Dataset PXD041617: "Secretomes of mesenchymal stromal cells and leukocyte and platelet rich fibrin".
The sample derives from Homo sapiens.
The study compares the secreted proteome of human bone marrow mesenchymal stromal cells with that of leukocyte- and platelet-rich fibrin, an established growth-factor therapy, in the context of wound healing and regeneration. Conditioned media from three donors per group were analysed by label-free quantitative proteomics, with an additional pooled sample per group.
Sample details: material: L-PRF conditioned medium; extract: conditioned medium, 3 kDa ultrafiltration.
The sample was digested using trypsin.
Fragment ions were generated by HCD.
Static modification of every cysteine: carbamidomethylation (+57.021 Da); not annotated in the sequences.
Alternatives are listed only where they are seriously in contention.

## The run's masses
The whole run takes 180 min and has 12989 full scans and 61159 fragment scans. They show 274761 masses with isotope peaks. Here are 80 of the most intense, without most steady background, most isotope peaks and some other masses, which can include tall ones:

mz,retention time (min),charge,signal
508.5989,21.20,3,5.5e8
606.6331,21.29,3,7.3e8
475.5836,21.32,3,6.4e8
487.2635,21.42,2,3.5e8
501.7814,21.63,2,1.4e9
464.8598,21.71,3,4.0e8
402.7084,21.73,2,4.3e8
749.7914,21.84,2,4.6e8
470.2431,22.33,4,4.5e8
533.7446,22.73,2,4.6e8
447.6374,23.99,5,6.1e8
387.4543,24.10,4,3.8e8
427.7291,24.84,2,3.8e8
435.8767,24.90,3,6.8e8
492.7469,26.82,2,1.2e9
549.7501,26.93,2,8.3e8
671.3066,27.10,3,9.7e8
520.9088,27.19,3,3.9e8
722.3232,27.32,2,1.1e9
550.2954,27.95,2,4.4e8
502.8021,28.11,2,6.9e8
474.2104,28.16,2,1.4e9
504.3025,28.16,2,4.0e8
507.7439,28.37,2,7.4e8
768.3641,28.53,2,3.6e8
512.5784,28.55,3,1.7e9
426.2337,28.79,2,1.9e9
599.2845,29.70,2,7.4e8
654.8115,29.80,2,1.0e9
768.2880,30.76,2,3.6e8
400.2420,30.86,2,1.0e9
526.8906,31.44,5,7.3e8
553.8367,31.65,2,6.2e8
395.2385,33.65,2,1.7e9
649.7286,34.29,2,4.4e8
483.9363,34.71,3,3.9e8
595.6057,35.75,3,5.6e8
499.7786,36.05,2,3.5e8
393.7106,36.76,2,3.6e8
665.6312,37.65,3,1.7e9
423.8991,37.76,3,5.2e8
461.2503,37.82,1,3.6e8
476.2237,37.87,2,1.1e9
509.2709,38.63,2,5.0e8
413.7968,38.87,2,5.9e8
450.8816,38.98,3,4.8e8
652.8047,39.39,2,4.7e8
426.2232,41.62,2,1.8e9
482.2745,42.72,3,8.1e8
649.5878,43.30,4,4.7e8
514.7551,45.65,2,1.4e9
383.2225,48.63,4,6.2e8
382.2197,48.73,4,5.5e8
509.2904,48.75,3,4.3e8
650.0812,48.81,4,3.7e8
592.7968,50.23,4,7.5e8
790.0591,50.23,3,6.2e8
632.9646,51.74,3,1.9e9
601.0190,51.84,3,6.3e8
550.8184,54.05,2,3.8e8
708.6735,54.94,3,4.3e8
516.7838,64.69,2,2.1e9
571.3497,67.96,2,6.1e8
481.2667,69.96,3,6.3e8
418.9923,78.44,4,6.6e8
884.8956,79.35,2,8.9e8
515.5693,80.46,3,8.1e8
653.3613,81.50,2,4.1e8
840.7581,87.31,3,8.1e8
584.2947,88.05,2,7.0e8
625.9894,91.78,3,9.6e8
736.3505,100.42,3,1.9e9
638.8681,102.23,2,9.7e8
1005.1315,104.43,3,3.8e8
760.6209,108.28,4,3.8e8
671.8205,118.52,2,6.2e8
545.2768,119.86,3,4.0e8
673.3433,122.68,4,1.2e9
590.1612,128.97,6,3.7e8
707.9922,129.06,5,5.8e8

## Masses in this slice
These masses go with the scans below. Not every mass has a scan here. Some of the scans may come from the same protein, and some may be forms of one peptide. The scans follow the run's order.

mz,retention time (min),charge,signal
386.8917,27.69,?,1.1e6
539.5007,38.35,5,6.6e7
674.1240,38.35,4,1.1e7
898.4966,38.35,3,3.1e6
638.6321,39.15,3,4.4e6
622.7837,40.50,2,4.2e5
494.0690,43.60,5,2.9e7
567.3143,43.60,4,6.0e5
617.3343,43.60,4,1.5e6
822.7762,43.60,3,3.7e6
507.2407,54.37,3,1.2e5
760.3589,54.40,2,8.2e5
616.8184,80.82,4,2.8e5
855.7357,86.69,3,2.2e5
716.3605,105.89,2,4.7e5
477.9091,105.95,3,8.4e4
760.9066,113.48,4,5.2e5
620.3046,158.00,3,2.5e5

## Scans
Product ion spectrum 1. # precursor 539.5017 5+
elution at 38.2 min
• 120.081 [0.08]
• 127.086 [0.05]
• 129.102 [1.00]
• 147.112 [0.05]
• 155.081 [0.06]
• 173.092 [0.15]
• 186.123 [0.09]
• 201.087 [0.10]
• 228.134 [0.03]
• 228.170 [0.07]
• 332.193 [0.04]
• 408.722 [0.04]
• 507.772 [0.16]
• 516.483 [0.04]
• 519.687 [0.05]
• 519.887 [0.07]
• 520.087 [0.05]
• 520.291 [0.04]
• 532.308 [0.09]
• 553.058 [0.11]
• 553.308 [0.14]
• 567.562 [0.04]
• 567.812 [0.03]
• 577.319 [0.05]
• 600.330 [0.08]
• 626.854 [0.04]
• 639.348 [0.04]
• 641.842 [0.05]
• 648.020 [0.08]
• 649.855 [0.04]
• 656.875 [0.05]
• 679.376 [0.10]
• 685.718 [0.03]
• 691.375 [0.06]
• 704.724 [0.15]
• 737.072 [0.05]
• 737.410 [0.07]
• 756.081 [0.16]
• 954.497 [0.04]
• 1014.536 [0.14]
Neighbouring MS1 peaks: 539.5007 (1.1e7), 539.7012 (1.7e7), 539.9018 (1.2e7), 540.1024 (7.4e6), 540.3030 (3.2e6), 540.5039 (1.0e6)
Annotated peaks:
y1	147.11
y3	332.19
y5	532.31
y6	679.38
y7²⁺	408.72
y9	1014.54
y9²⁺	507.77
y11²⁺	600.33
y12²⁺	656.88
y18³⁺	648.02
y19³⁺	685.72
y20³⁺	704.72
y21³⁺	737.07
y22³⁺	756.08
y25⁵⁺	519.69
b2	228.17
b7	639.35
b12²⁺	577.32
b13²⁺	626.85
b14²⁺	691.38
y1-H2O	129.10
internal GP-CO	127.09
internal GP	155.08
internal AE-CO	173.09
internal GK	186.12
internal AE	201.09
F immonium	120.08
y25⁵⁺ 13C	519.89
y25⁵⁺ 13C2	520.09
y25⁵⁺ 13C3	520.29
y21³⁺ 13C	737.41
Best candidate: VKAEGPGLSRTGVELGKPTHFTVNAK
Confidence in the match: 99%
Close rivals: none found

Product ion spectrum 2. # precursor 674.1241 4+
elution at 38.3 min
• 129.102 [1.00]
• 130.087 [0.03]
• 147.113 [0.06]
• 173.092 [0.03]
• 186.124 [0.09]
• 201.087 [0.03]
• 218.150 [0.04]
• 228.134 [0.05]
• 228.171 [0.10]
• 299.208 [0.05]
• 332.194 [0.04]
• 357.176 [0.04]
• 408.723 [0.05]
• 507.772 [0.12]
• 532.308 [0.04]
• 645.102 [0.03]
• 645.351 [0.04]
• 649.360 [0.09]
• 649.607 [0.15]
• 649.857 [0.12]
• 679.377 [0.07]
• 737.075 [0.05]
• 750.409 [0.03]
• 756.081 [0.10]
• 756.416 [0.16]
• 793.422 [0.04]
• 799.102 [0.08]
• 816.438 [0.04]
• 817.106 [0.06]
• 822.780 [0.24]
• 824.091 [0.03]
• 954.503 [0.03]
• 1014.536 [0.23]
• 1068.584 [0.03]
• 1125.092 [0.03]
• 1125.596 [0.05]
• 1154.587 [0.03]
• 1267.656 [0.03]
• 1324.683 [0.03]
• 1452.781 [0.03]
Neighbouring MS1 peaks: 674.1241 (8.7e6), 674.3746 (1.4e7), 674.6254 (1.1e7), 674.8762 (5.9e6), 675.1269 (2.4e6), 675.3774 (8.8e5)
The same neutral mass as scan 1, at another charge and at about the same time. Recurring here: scan 1's y3, y5, y6, y7²⁺, y9, y9²⁺, y21³⁺ and y22³⁺.
Annotated peaks:
y1	147.11
y2	218.15
y3	332.19
y5	532.31
y6	679.38
y7	816.44
y7²⁺	408.72
y9	1014.54
y9²⁺	507.77
y21³⁺	737.08
y22³⁺	756.08
y23³⁺	799.10
y24³⁺	822.78
y25⁴⁺	649.36
b2	228.17
b3	299.21
y1-H2O	129.10
y1-NH3	130.09
y10-NH3	1125.60
y25⁴⁺ 13C	649.61
y25⁴⁺ 13C2	649.86
y22³⁺ 13C	756.42
Best candidate: VKAEGPGLSRTGVELGKPTHFTVNAK
Confidence in the match: 90%
Close rivals: none found

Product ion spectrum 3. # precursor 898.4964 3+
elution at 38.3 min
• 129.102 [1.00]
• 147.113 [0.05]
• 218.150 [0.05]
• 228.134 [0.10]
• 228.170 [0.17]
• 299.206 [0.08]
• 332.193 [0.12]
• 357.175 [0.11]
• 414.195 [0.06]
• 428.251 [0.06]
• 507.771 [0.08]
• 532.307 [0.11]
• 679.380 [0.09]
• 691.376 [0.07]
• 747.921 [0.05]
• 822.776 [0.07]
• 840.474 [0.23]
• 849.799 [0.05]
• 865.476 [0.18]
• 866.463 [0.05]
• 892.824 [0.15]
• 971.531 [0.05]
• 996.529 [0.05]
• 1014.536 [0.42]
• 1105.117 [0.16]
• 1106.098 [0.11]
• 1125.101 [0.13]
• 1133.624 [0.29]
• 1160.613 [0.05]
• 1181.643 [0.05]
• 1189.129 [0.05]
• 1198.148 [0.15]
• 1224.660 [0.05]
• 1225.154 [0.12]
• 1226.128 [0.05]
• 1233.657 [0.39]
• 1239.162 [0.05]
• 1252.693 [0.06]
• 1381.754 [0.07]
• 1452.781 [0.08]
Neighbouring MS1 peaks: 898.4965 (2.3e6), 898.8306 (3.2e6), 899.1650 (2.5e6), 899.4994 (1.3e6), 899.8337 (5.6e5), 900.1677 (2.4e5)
The same neutral mass as scan 2, at another charge and at about the same time. Recurring here: scan 2's y1, y2, y3, y5, y6, y9, y9²⁺ and y24³⁺.
Annotated peaks:
y1	147.11
y2	218.15
y3	332.19
y5	532.31
y6	679.38
y9	1014.54
y9²⁺	507.77
y18²⁺	971.53
y21²⁺	1105.12
y22²⁺	1133.62
y23²⁺	1198.15
y24²⁺	1233.66
y24³⁺	822.78
y25³⁺	865.48
b2	228.17
b3	299.21
b4	428.25
b13	1252.69
b14	1381.75
b14²⁺	691.38
b15²⁺	747.92
b17²⁺	840.47
b23²⁺	1181.64
y1-H2O	129.10
y9-H2O	996.53
y22-NH3²⁺	1125.10
y23-H2O²⁺	1189.13
y24-H2O²⁺	1224.66
y24-NH3²⁺	1225.15
precursor-NH3³⁺	892.82
Best candidate: VKAEGPGLSRTGVELGKPTHFTVNAK
Confidence in the match: 99%
Close rivals: none found

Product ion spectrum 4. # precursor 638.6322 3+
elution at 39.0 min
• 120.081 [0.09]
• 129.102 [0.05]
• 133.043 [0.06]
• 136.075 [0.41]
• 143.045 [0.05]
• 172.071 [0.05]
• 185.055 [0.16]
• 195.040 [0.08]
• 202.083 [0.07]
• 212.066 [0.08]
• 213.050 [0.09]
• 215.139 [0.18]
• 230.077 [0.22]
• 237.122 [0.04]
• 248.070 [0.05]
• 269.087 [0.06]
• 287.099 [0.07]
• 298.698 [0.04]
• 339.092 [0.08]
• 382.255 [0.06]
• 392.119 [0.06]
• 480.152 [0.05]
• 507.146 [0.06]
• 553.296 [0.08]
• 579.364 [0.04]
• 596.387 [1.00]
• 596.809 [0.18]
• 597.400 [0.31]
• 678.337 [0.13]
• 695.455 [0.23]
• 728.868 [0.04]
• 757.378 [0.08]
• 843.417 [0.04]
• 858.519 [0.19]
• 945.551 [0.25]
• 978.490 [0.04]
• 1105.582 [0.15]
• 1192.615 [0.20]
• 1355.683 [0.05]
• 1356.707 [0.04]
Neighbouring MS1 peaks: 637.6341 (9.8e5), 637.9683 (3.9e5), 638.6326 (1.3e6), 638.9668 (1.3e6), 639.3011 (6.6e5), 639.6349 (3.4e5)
Annotated peaks:
y2	215.14
y5	596.39
y5²⁺	298.70
y6	695.46
y7	858.52
y8	945.55
y9	1105.58
y9²⁺	553.30
y10	1192.62
y10²⁺	596.81
y11	1355.68
y11²⁺	678.34
y12²⁺	728.87
y13²⁺	757.38
b2	230.08
b3	287.10
y5-NH3	579.36
b2-H2O	212.07
b2-NH3	213.05
b3-H2O	269.09
a2	202.08
internal NG	172.07
internal SC	248.07
internal PRK	382.26
C(cam) immonium	133.04
Y immonium	136.08
Best candidate: DNGNGTYSCSYVPRKPV
Confidence in the match: 99%
Close rivals: none found

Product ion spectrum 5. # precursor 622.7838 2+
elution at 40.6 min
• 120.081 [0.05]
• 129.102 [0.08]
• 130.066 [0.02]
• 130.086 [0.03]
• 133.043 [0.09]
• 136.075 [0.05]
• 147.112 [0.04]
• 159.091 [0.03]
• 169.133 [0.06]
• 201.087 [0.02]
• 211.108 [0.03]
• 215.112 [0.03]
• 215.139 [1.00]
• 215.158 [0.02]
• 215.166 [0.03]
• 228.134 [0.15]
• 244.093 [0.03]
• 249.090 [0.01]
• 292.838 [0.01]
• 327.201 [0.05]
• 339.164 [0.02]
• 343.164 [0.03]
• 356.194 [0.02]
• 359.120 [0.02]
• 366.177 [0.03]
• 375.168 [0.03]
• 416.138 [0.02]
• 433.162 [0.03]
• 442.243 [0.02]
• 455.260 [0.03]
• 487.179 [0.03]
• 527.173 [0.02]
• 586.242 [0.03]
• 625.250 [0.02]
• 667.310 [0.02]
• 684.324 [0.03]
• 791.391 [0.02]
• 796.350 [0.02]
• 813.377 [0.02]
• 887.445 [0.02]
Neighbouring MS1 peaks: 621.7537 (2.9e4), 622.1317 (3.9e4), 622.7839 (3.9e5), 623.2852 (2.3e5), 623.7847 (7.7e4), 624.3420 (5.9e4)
Annotated peaks:
y2	215.14
y3	375.17
b2	228.13
b3	327.20
b4	455.26
b6	684.32
b7	813.38
b2-NH3	211.11
b6-NH3	667.31
b7-NH3	796.35
internal QD	244.09
internal QVQ	356.19
internal DNE	359.12
internal DNEG	416.14
internal QDNE	487.18
C(cam) immonium	133.04
Best candidate: VQVQDNEGCPV
Confidence in the match: 99%
Close rivals: none found

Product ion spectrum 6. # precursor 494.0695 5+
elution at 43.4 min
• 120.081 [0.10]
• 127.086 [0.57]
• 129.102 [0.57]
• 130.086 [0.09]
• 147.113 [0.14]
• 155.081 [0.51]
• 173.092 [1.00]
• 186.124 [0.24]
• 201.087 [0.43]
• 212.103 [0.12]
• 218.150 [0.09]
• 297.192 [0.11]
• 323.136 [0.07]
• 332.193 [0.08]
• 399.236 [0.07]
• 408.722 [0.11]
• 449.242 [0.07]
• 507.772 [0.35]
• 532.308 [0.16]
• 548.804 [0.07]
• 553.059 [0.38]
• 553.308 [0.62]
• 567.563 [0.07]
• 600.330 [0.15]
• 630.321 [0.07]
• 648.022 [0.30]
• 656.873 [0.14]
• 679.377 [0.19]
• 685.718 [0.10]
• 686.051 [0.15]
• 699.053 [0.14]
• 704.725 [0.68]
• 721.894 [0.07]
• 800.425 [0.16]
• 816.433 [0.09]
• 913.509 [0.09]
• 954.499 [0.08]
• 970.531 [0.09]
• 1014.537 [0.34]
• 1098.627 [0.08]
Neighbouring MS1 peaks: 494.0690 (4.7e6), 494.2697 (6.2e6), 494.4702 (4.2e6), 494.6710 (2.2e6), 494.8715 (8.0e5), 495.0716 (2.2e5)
Against scan 2, this peptide measures about 227.16 Da lighter. The peaks in common include that scan's y2, y3, y5, y6, y7, y7²⁺, y9 and y9²⁺.
Annotated peaks:
y1	147.11
y2	218.15
y3	332.19
y5	532.31
y6	679.38
y7	816.43
y7²⁺	408.72
y9	1014.54
y9²⁺	507.77
y11²⁺	600.33
y12²⁺	656.87
y18³⁺	648.02
y19³⁺	685.72
y20³⁺	704.73
b2	201.09
y1-H2O	129.10
y1-NH3	130.09
a2	173.09
internal GP-CO	127.09
internal GP	155.08
internal GK	186.12
internal GPG	212.10
F immonium	120.08
y19³⁺ 13C	686.05
Best candidate: AEGPGLSRTGVELGKPTHFTVNAK
Confidence in the match: 99%
Close rivals: none found

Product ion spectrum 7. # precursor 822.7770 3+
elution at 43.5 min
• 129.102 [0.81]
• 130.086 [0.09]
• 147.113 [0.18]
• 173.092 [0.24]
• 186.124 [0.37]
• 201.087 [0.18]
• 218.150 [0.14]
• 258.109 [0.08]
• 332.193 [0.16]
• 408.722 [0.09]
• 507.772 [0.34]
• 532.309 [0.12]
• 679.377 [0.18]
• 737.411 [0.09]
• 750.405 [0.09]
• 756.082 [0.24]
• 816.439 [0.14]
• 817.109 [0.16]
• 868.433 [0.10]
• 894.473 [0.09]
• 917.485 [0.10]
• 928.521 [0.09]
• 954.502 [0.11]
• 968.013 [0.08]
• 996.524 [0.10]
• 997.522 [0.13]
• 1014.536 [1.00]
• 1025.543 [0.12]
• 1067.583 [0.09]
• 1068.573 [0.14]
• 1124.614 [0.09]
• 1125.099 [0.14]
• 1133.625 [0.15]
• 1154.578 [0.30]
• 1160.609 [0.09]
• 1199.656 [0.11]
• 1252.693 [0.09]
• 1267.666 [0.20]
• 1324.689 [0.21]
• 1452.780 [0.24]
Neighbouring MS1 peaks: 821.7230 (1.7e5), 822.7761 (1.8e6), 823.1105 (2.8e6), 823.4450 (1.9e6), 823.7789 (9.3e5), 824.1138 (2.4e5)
The same neutral mass as scan 6, at another charge and at about the same time. Shared peaks include scan 6's y2, y3, y5, y6, y7, y7²⁺, y9 and y9²⁺.
Annotated peaks:
y1	147.11
y2	218.15
y3	332.19
y5	532.31
y6	679.38
y7	816.44
y7²⁺	408.72
y8	917.49
y9	1014.54
y9²⁺	507.77
y11	1199.66
y22²⁺	1133.63
y22³⁺	756.08
b2	201.09
b3	258.11
b11	1025.54
b12	1154.58
b13	1267.67
b14	1324.69
b15	1452.78
b18²⁺	894.47
b19²⁺	968.01
b22²⁺	1125.10
b23²⁺	1160.61
y1-H2O	129.10
y1-NH3	130.09
y9-H2O	996.52
y10-H2O	1124.61
a2	173.09
precursor-NH3³⁺	817.11
internal GK	186.12
y9-H2O 13C	997.52
Best candidate: AEGPGLSRTGVELGKPTHFTVNAK
Confidence in the match: 99%
Close rivals: none found

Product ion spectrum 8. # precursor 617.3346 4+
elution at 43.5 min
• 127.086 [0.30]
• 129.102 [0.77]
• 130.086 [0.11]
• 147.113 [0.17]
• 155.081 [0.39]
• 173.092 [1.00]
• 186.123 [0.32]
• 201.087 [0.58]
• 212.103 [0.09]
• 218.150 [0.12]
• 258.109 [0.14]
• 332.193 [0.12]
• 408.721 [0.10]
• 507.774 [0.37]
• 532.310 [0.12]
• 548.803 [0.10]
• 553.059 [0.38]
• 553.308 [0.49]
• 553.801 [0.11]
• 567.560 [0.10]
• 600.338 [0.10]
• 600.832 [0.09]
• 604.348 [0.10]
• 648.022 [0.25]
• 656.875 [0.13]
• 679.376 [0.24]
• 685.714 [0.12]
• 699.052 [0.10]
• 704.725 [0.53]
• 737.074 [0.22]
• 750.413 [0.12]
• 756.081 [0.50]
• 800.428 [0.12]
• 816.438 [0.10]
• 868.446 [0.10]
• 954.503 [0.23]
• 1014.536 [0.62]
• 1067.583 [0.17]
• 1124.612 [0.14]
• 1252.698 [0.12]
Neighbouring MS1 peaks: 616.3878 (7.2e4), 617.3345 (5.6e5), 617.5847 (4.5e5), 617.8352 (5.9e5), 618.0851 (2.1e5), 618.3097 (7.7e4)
The same neutral mass as scan 7, in a different charge state and at about the same time. Shared peaks include that scan's y3, y5, y6, y7, y7²⁺, y9, y9²⁺ and y22³⁺.
Annotated peaks:
y1	147.11
y2	218.15
y3	332.19
y5	532.31
y6	679.38
y7	816.44
y7²⁺	408.72
y9	1014.54
y9²⁺	507.77
y12²⁺	656.88
y18³⁺	648.02
y19³⁺	685.71
y20³⁺	704.73
y21³⁺	737.07
y21⁴⁺	553.06
y22³⁺	756.08
b2	201.09
b3	258.11
y1-H2O	129.10
y1-NH3	130.09
y10-H2O	1124.61
a2	173.09
internal GP-CO	127.09
internal GP	155.08
internal GK	186.12
internal GPG	212.10
y21⁴⁺ 13C	553.31
Best candidate: AEGPGLSRTGVELGKPTHFTVNAK
Confidence in the match: 99%
Close rivals: none found

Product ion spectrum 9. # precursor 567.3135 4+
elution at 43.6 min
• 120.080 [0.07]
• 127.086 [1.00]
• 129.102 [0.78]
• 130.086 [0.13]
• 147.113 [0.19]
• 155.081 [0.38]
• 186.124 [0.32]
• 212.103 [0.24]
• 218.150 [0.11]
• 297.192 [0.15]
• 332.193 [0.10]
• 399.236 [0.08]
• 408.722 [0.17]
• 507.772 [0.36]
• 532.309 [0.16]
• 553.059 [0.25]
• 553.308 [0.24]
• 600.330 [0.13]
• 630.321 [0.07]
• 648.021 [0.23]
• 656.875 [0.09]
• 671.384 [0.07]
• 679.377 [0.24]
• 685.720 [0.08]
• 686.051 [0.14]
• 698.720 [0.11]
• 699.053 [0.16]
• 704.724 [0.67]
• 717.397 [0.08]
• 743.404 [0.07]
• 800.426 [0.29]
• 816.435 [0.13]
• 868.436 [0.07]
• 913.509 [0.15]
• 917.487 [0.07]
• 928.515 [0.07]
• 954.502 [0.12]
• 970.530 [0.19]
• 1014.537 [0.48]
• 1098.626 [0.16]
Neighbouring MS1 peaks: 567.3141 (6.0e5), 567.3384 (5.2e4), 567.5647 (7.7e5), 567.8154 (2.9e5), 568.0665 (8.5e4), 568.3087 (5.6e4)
Compared with scan 7, the neutral mass is about 200.08 Da lighter. The two peak together, so the shorter may have broken off the longer in the ion source. Recurring here: that scan's y3, y5, y6, y7, y7²⁺, y8, y9 and y9²⁺. Moved by the same mass: scan 7's b12 to 954.50 (b10 here).
Annotated peaks:
y1	147.11
y2	218.15
y3	332.19
y5	532.31
y6	679.38
y7	816.44
y7²⁺	408.72
y8	917.49
y9	1014.54
y9²⁺	507.77
y11²⁺	600.33
y12²⁺	656.88
y18³⁺	648.02
y19³⁺	685.72
y20³⁺	704.72
y21⁴⁺	553.06
b2	155.08
b3	212.10
b10	954.50
y1-H2O	129.10
y1-NH3	130.09
b15-NH3²⁺	717.40
a2	127.09
internal GK	186.12
F immonium	120.08
y21⁴⁺ 13C	553.31
y19³⁺ 13C	686.05
Best candidate: GPGLSRTGVELGKPTHFTVNAK
Confidence in the match: 99%
Close rivals: none found

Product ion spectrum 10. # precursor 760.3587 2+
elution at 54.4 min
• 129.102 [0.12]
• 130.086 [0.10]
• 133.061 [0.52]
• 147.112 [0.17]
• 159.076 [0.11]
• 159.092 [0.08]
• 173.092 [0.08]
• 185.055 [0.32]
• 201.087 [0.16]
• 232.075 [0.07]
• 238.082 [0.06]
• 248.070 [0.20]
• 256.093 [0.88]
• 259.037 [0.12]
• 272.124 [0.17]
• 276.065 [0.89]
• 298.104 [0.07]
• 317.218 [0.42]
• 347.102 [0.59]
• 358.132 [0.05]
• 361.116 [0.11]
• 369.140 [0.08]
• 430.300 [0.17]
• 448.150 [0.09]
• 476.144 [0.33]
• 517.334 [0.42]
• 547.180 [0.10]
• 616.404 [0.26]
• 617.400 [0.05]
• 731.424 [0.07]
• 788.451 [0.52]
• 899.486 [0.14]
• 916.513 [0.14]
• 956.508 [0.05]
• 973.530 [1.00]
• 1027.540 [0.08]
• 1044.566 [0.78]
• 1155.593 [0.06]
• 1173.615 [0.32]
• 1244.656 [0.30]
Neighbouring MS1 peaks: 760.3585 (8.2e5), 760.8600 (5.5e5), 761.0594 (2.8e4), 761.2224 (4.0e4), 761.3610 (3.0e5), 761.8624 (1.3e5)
Annotated peaks:
y1	147.11
y3	317.22
y4	430.30
y5	517.33
y6	616.40
y7	731.42
y8	788.45
y9	916.51
y10	973.53
y11	1044.57
y12	1173.62
y13	1244.66
b2	276.07
b3	347.10
b4	476.14
b5	547.18
y1-H2O	129.10
y1-NH3	130.09
y9-NH3	899.49
y10-NH3	956.51
y11-NH3	1027.54
y12-H2O	1155.59
a2	248.07
a4	448.15
internal AE-CO	173.09
internal AE	201.09
internal CA	232.08
internal AEA	272.12
internal CAE	361.12
Best candidate: DCAEAGQGDVSIGIK
Confidence in the match: 99%
Close rivals: none found

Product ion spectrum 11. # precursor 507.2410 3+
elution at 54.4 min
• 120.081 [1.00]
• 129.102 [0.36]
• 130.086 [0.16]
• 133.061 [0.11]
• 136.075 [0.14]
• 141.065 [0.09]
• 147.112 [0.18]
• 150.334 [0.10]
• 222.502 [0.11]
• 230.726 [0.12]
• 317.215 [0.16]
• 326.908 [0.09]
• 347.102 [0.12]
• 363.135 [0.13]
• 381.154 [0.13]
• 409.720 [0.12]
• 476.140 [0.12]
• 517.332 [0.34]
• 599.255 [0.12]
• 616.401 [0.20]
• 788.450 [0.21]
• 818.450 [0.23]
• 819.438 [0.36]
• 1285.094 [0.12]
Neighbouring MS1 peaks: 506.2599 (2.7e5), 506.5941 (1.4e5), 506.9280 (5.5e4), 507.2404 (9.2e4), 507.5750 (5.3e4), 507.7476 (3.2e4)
Same neutral mass as scan 10, in a different charge state and at about the same time. Shared peaks include that scan's b3, b4, y1, y3, y5, y6 and y8.
Annotated peaks:
y1	147.11
y3	317.22
y5	517.33
y6	616.40
y8	788.45
b3	347.10
b4	476.14
y1-H2O	129.10
y1-NH3	130.09
Best candidate: DCAEAGQGDVSIGIK
Confidence in the match: 99%
Close rivals: none found

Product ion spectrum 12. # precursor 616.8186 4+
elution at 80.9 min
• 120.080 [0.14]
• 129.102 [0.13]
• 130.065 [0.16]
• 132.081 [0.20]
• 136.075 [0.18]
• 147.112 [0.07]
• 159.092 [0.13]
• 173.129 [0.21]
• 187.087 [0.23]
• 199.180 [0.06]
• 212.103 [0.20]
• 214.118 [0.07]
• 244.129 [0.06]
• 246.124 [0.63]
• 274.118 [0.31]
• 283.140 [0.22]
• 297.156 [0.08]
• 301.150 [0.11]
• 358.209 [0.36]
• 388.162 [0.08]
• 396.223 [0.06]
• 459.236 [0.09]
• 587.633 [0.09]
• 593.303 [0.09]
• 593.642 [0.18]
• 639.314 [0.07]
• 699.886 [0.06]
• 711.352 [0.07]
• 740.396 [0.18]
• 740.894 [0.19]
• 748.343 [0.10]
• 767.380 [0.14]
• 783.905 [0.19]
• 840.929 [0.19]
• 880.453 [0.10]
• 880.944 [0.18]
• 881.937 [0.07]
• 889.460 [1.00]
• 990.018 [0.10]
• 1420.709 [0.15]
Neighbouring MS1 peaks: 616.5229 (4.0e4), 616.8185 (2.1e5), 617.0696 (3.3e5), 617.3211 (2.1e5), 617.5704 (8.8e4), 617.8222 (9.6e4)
Annotated peaks:
y1	147.11
y3	358.21
y6	639.31
y8	767.38
y14²⁺	740.40
y15²⁺	783.91
y16²⁺	840.93
y17²⁺	889.46
y17³⁺	593.30
b2	274.12
b4	388.16
y1-H2O	129.10
y2-NH3	244.13
y5-NH3²⁺	283.14
y17-H2O²⁺	880.45
y17-NH3²⁺	880.94
a2	246.12
internal PN	212.10
internal VN	214.12
internal GGVS	301.15
F immonium	120.08
W immonium	159.09
y17³⁺ 13C	593.64
y14²⁺ 13C	740.89
Best candidate: SWGGVSIPNSPFRVNVGAGSHPNK
Confidence in the match: 90%
Close rivals: none found

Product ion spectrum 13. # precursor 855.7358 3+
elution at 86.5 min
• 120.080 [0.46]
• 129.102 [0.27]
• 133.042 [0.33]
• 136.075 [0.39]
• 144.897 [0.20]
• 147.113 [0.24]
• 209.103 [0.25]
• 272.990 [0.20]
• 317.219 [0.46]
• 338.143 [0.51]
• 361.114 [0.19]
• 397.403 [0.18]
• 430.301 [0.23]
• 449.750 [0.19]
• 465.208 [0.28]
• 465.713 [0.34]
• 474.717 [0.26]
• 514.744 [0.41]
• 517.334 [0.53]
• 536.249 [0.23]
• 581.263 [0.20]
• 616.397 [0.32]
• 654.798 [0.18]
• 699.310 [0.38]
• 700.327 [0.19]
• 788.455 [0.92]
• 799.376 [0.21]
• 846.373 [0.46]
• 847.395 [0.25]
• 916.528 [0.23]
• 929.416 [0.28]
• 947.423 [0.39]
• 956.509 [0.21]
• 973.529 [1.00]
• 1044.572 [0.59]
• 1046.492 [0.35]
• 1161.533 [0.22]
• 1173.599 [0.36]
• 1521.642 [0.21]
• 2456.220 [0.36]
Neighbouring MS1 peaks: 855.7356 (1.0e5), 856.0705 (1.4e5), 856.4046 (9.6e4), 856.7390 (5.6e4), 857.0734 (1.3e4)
Relative to scan 10, this peptide measures about 1045.48 Da heavier. Shared peaks include that scan's y4, y5, y6, y8, y9, y10, y11 and y12. Moved by the same mass: scan 10's b4 to 1521.64 (b13 here).
Annotated peaks:
y1	147.11
y3	317.22
y4	430.30
y5	517.33
y6	616.40
y8	788.46
y9	916.53
y10	973.53
y11	1044.57
y12	1173.60
b2	209.10
b3	338.14
b5	536.25
b6	699.31
b7	846.37
b8	947.42
b9	1046.49
b10	1161.53
b10²⁺	581.26
b13	1521.64
y1-H2O	129.10
y9-H2O²⁺	449.75
y10-NH3	956.51
b8-H2O	929.42
b8-H2O²⁺	465.21
b9-H2O²⁺	514.74
F immonium	120.08
C(cam) immonium	133.04
Y immonium	136.08
Best candidate: AHEPTYFTVDCAEAGQGDVSIGIK
Confidence in the match: 99%
Close rivals: none found

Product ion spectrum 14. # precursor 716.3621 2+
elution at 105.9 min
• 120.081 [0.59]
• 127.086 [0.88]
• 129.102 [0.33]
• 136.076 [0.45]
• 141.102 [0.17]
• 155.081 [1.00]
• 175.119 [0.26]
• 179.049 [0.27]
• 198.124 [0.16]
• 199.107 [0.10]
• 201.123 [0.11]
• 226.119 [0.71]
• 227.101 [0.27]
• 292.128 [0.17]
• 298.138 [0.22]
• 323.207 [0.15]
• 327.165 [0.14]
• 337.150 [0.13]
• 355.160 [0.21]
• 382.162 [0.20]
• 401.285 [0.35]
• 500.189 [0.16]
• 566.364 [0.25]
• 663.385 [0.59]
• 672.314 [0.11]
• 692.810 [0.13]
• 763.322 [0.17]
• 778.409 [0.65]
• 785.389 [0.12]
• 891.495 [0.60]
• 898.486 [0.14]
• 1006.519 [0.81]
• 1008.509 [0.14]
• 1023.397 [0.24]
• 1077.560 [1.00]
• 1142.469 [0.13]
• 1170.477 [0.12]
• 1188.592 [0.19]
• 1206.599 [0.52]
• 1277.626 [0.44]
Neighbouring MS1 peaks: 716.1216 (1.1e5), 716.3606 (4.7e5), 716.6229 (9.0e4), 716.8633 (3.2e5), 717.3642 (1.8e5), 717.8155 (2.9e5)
Annotated peaks:
y1	175.12
y3	401.29
y5	663.39
y6	778.41
y7	891.50
y8	1006.52
y9	1077.56
y10	1206.60
y11	1277.63
b2	155.08
b3	226.12
b4	355.16
y10-H2O	1188.59
b4-H2O	337.15
a2	127.09
a3	198.12
a4	327.17
internal PAE	298.14
F immonium	120.08
Best candidate: GPAEADIDFDIIR
Confidence in the match: 99%
Close rivals: none found

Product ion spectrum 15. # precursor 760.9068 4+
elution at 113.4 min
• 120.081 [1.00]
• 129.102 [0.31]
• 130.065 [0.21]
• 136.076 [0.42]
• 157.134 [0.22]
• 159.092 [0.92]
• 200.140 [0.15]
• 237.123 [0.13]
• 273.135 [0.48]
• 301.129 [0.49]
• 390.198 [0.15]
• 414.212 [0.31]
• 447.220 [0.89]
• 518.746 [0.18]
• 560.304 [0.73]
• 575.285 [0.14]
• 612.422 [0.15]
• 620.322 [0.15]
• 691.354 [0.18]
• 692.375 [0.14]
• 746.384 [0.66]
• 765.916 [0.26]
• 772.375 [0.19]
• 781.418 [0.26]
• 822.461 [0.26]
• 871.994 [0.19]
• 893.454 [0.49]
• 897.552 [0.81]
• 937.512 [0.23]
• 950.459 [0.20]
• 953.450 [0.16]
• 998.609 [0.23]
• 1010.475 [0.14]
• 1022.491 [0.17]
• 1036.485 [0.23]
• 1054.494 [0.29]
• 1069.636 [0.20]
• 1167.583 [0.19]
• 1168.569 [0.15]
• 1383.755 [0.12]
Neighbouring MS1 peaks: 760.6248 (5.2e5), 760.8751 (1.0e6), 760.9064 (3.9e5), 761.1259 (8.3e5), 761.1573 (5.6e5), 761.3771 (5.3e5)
Annotated peaks:
y5	612.42
y8	897.55
y9	998.61
y10	1069.64
y13	1383.76
y13²⁺	692.38
y14²⁺	765.92
y15²⁺	822.46
y16²⁺	871.99
y17²⁺	937.51
b5	575.29
b9	953.45
b10	1054.49
b11	1167.58
y1-H2O	129.10
b8-H2O	772.38
b10-H2O	1036.49
b10-H2O²⁺	518.75
a2	237.12
F immonium	120.08
Y immonium	136.08
Best candidate: YTPRGAGSYTIMVLFADQATPTSPIRVK
Confidence in the match: 90%
Close rivals: none found
Another precursor seems to contribute: NWIQYKEGFGHLSPTGTTEFWLGNEK, charge 4, m/z 760.62; its peaks: b2 301.13, y3 390.20, b3 414.21, y4 447.22, y5 560.30, y6 746.38, y7 893.45, y8 1022.49

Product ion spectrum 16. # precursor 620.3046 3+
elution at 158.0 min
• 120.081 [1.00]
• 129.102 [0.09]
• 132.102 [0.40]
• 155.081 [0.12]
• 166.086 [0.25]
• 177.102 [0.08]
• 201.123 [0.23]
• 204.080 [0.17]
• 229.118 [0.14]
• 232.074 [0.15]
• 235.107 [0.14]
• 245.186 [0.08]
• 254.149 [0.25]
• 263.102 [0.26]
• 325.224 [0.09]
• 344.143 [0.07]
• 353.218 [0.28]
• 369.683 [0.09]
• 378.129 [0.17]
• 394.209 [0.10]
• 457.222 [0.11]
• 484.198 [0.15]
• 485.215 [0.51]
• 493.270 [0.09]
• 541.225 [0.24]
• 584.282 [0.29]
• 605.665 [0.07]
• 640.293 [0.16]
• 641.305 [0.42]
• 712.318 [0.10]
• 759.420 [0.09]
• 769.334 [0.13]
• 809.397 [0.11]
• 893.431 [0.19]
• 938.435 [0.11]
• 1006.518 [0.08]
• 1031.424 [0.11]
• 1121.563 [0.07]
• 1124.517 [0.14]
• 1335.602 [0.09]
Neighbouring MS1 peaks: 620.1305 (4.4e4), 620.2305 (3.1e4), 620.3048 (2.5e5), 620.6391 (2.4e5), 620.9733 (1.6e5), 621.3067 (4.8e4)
Annotated peaks:
y1	132.10
y2	245.19
b2	232.07
b5	485.22
b6	584.28
b7	641.31
b9	809.40
b10	938.44
b12	1124.52
a2	204.08
a5	457.22
internal PG	155.08
internal DI-CO	201.12
internal DI	229.12
internal DF-CO	235.11
internal PGV	254.15
internal DF	263.10
internal DID	344.14
internal PGVV	353.22
internal DFD	378.13
F immonium	120.08
Best candidate: CAPGVVGPAEADIDFDII
Confidence in the match: 99%
Close rivals: none found

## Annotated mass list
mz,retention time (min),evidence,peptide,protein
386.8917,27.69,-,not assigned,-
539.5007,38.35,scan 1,VKAEGPGLSRTGVELGKPTHFTVNAK,FLNA
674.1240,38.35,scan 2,VKAEGPGLSRTGVELGKPTHFTVNAK,FLNA
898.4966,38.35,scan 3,VKAEGPGLSRTGVELGKPTHFTVNAK,FLNA
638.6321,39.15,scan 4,DNGNGTYSCSYVPRKPV,FLNA
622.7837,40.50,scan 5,VQVQDNEGCPV,FLNA
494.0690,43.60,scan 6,AEGPGLSRTGVELGKPTHFTVNAK,FLNA
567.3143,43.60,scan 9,GPGLSRTGVELGKPTHFTVNAK,FLNA
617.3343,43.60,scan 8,AEGPGLSRTGVELGKPTHFTVNAK,FLNA
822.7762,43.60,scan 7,AEGPGLSRTGVELGKPTHFTVNAK,FLNA
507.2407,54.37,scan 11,DCAEAGQGDVSIGIK,FLNA
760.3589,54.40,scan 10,DCAEAGQGDVSIGIK,FLNA
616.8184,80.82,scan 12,SWGGVSIPNSPFRVNVGAGSHPNK,FLNA
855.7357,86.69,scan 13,AHEPTYFTVDCAEAGQGDVSIGIK,FLNA
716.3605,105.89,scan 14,GPAEADIDFDIIR,FLNA
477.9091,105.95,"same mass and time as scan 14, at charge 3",GPAEADIDFDIIR,FLNA
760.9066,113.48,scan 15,YTPRGAGSYTIMVLFADQATPTSPIRVK,FLNA
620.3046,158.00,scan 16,CAPGVVGPAEADIDFDII,FLNA (or a close relative)

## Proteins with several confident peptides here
- Scans 1, 2, 3, 4, 5, 6, 7, 8, 9, 10, 11, 12, 13, 14, 15 and 16: 11 peptides of Filamin-A (FLNA, P21333). These scans cover residues 709-719, 725-741, 748-771, 786-828, 838-865 and 875-900 of its 2647 residues. 1 of the peptides could also come from a close relative.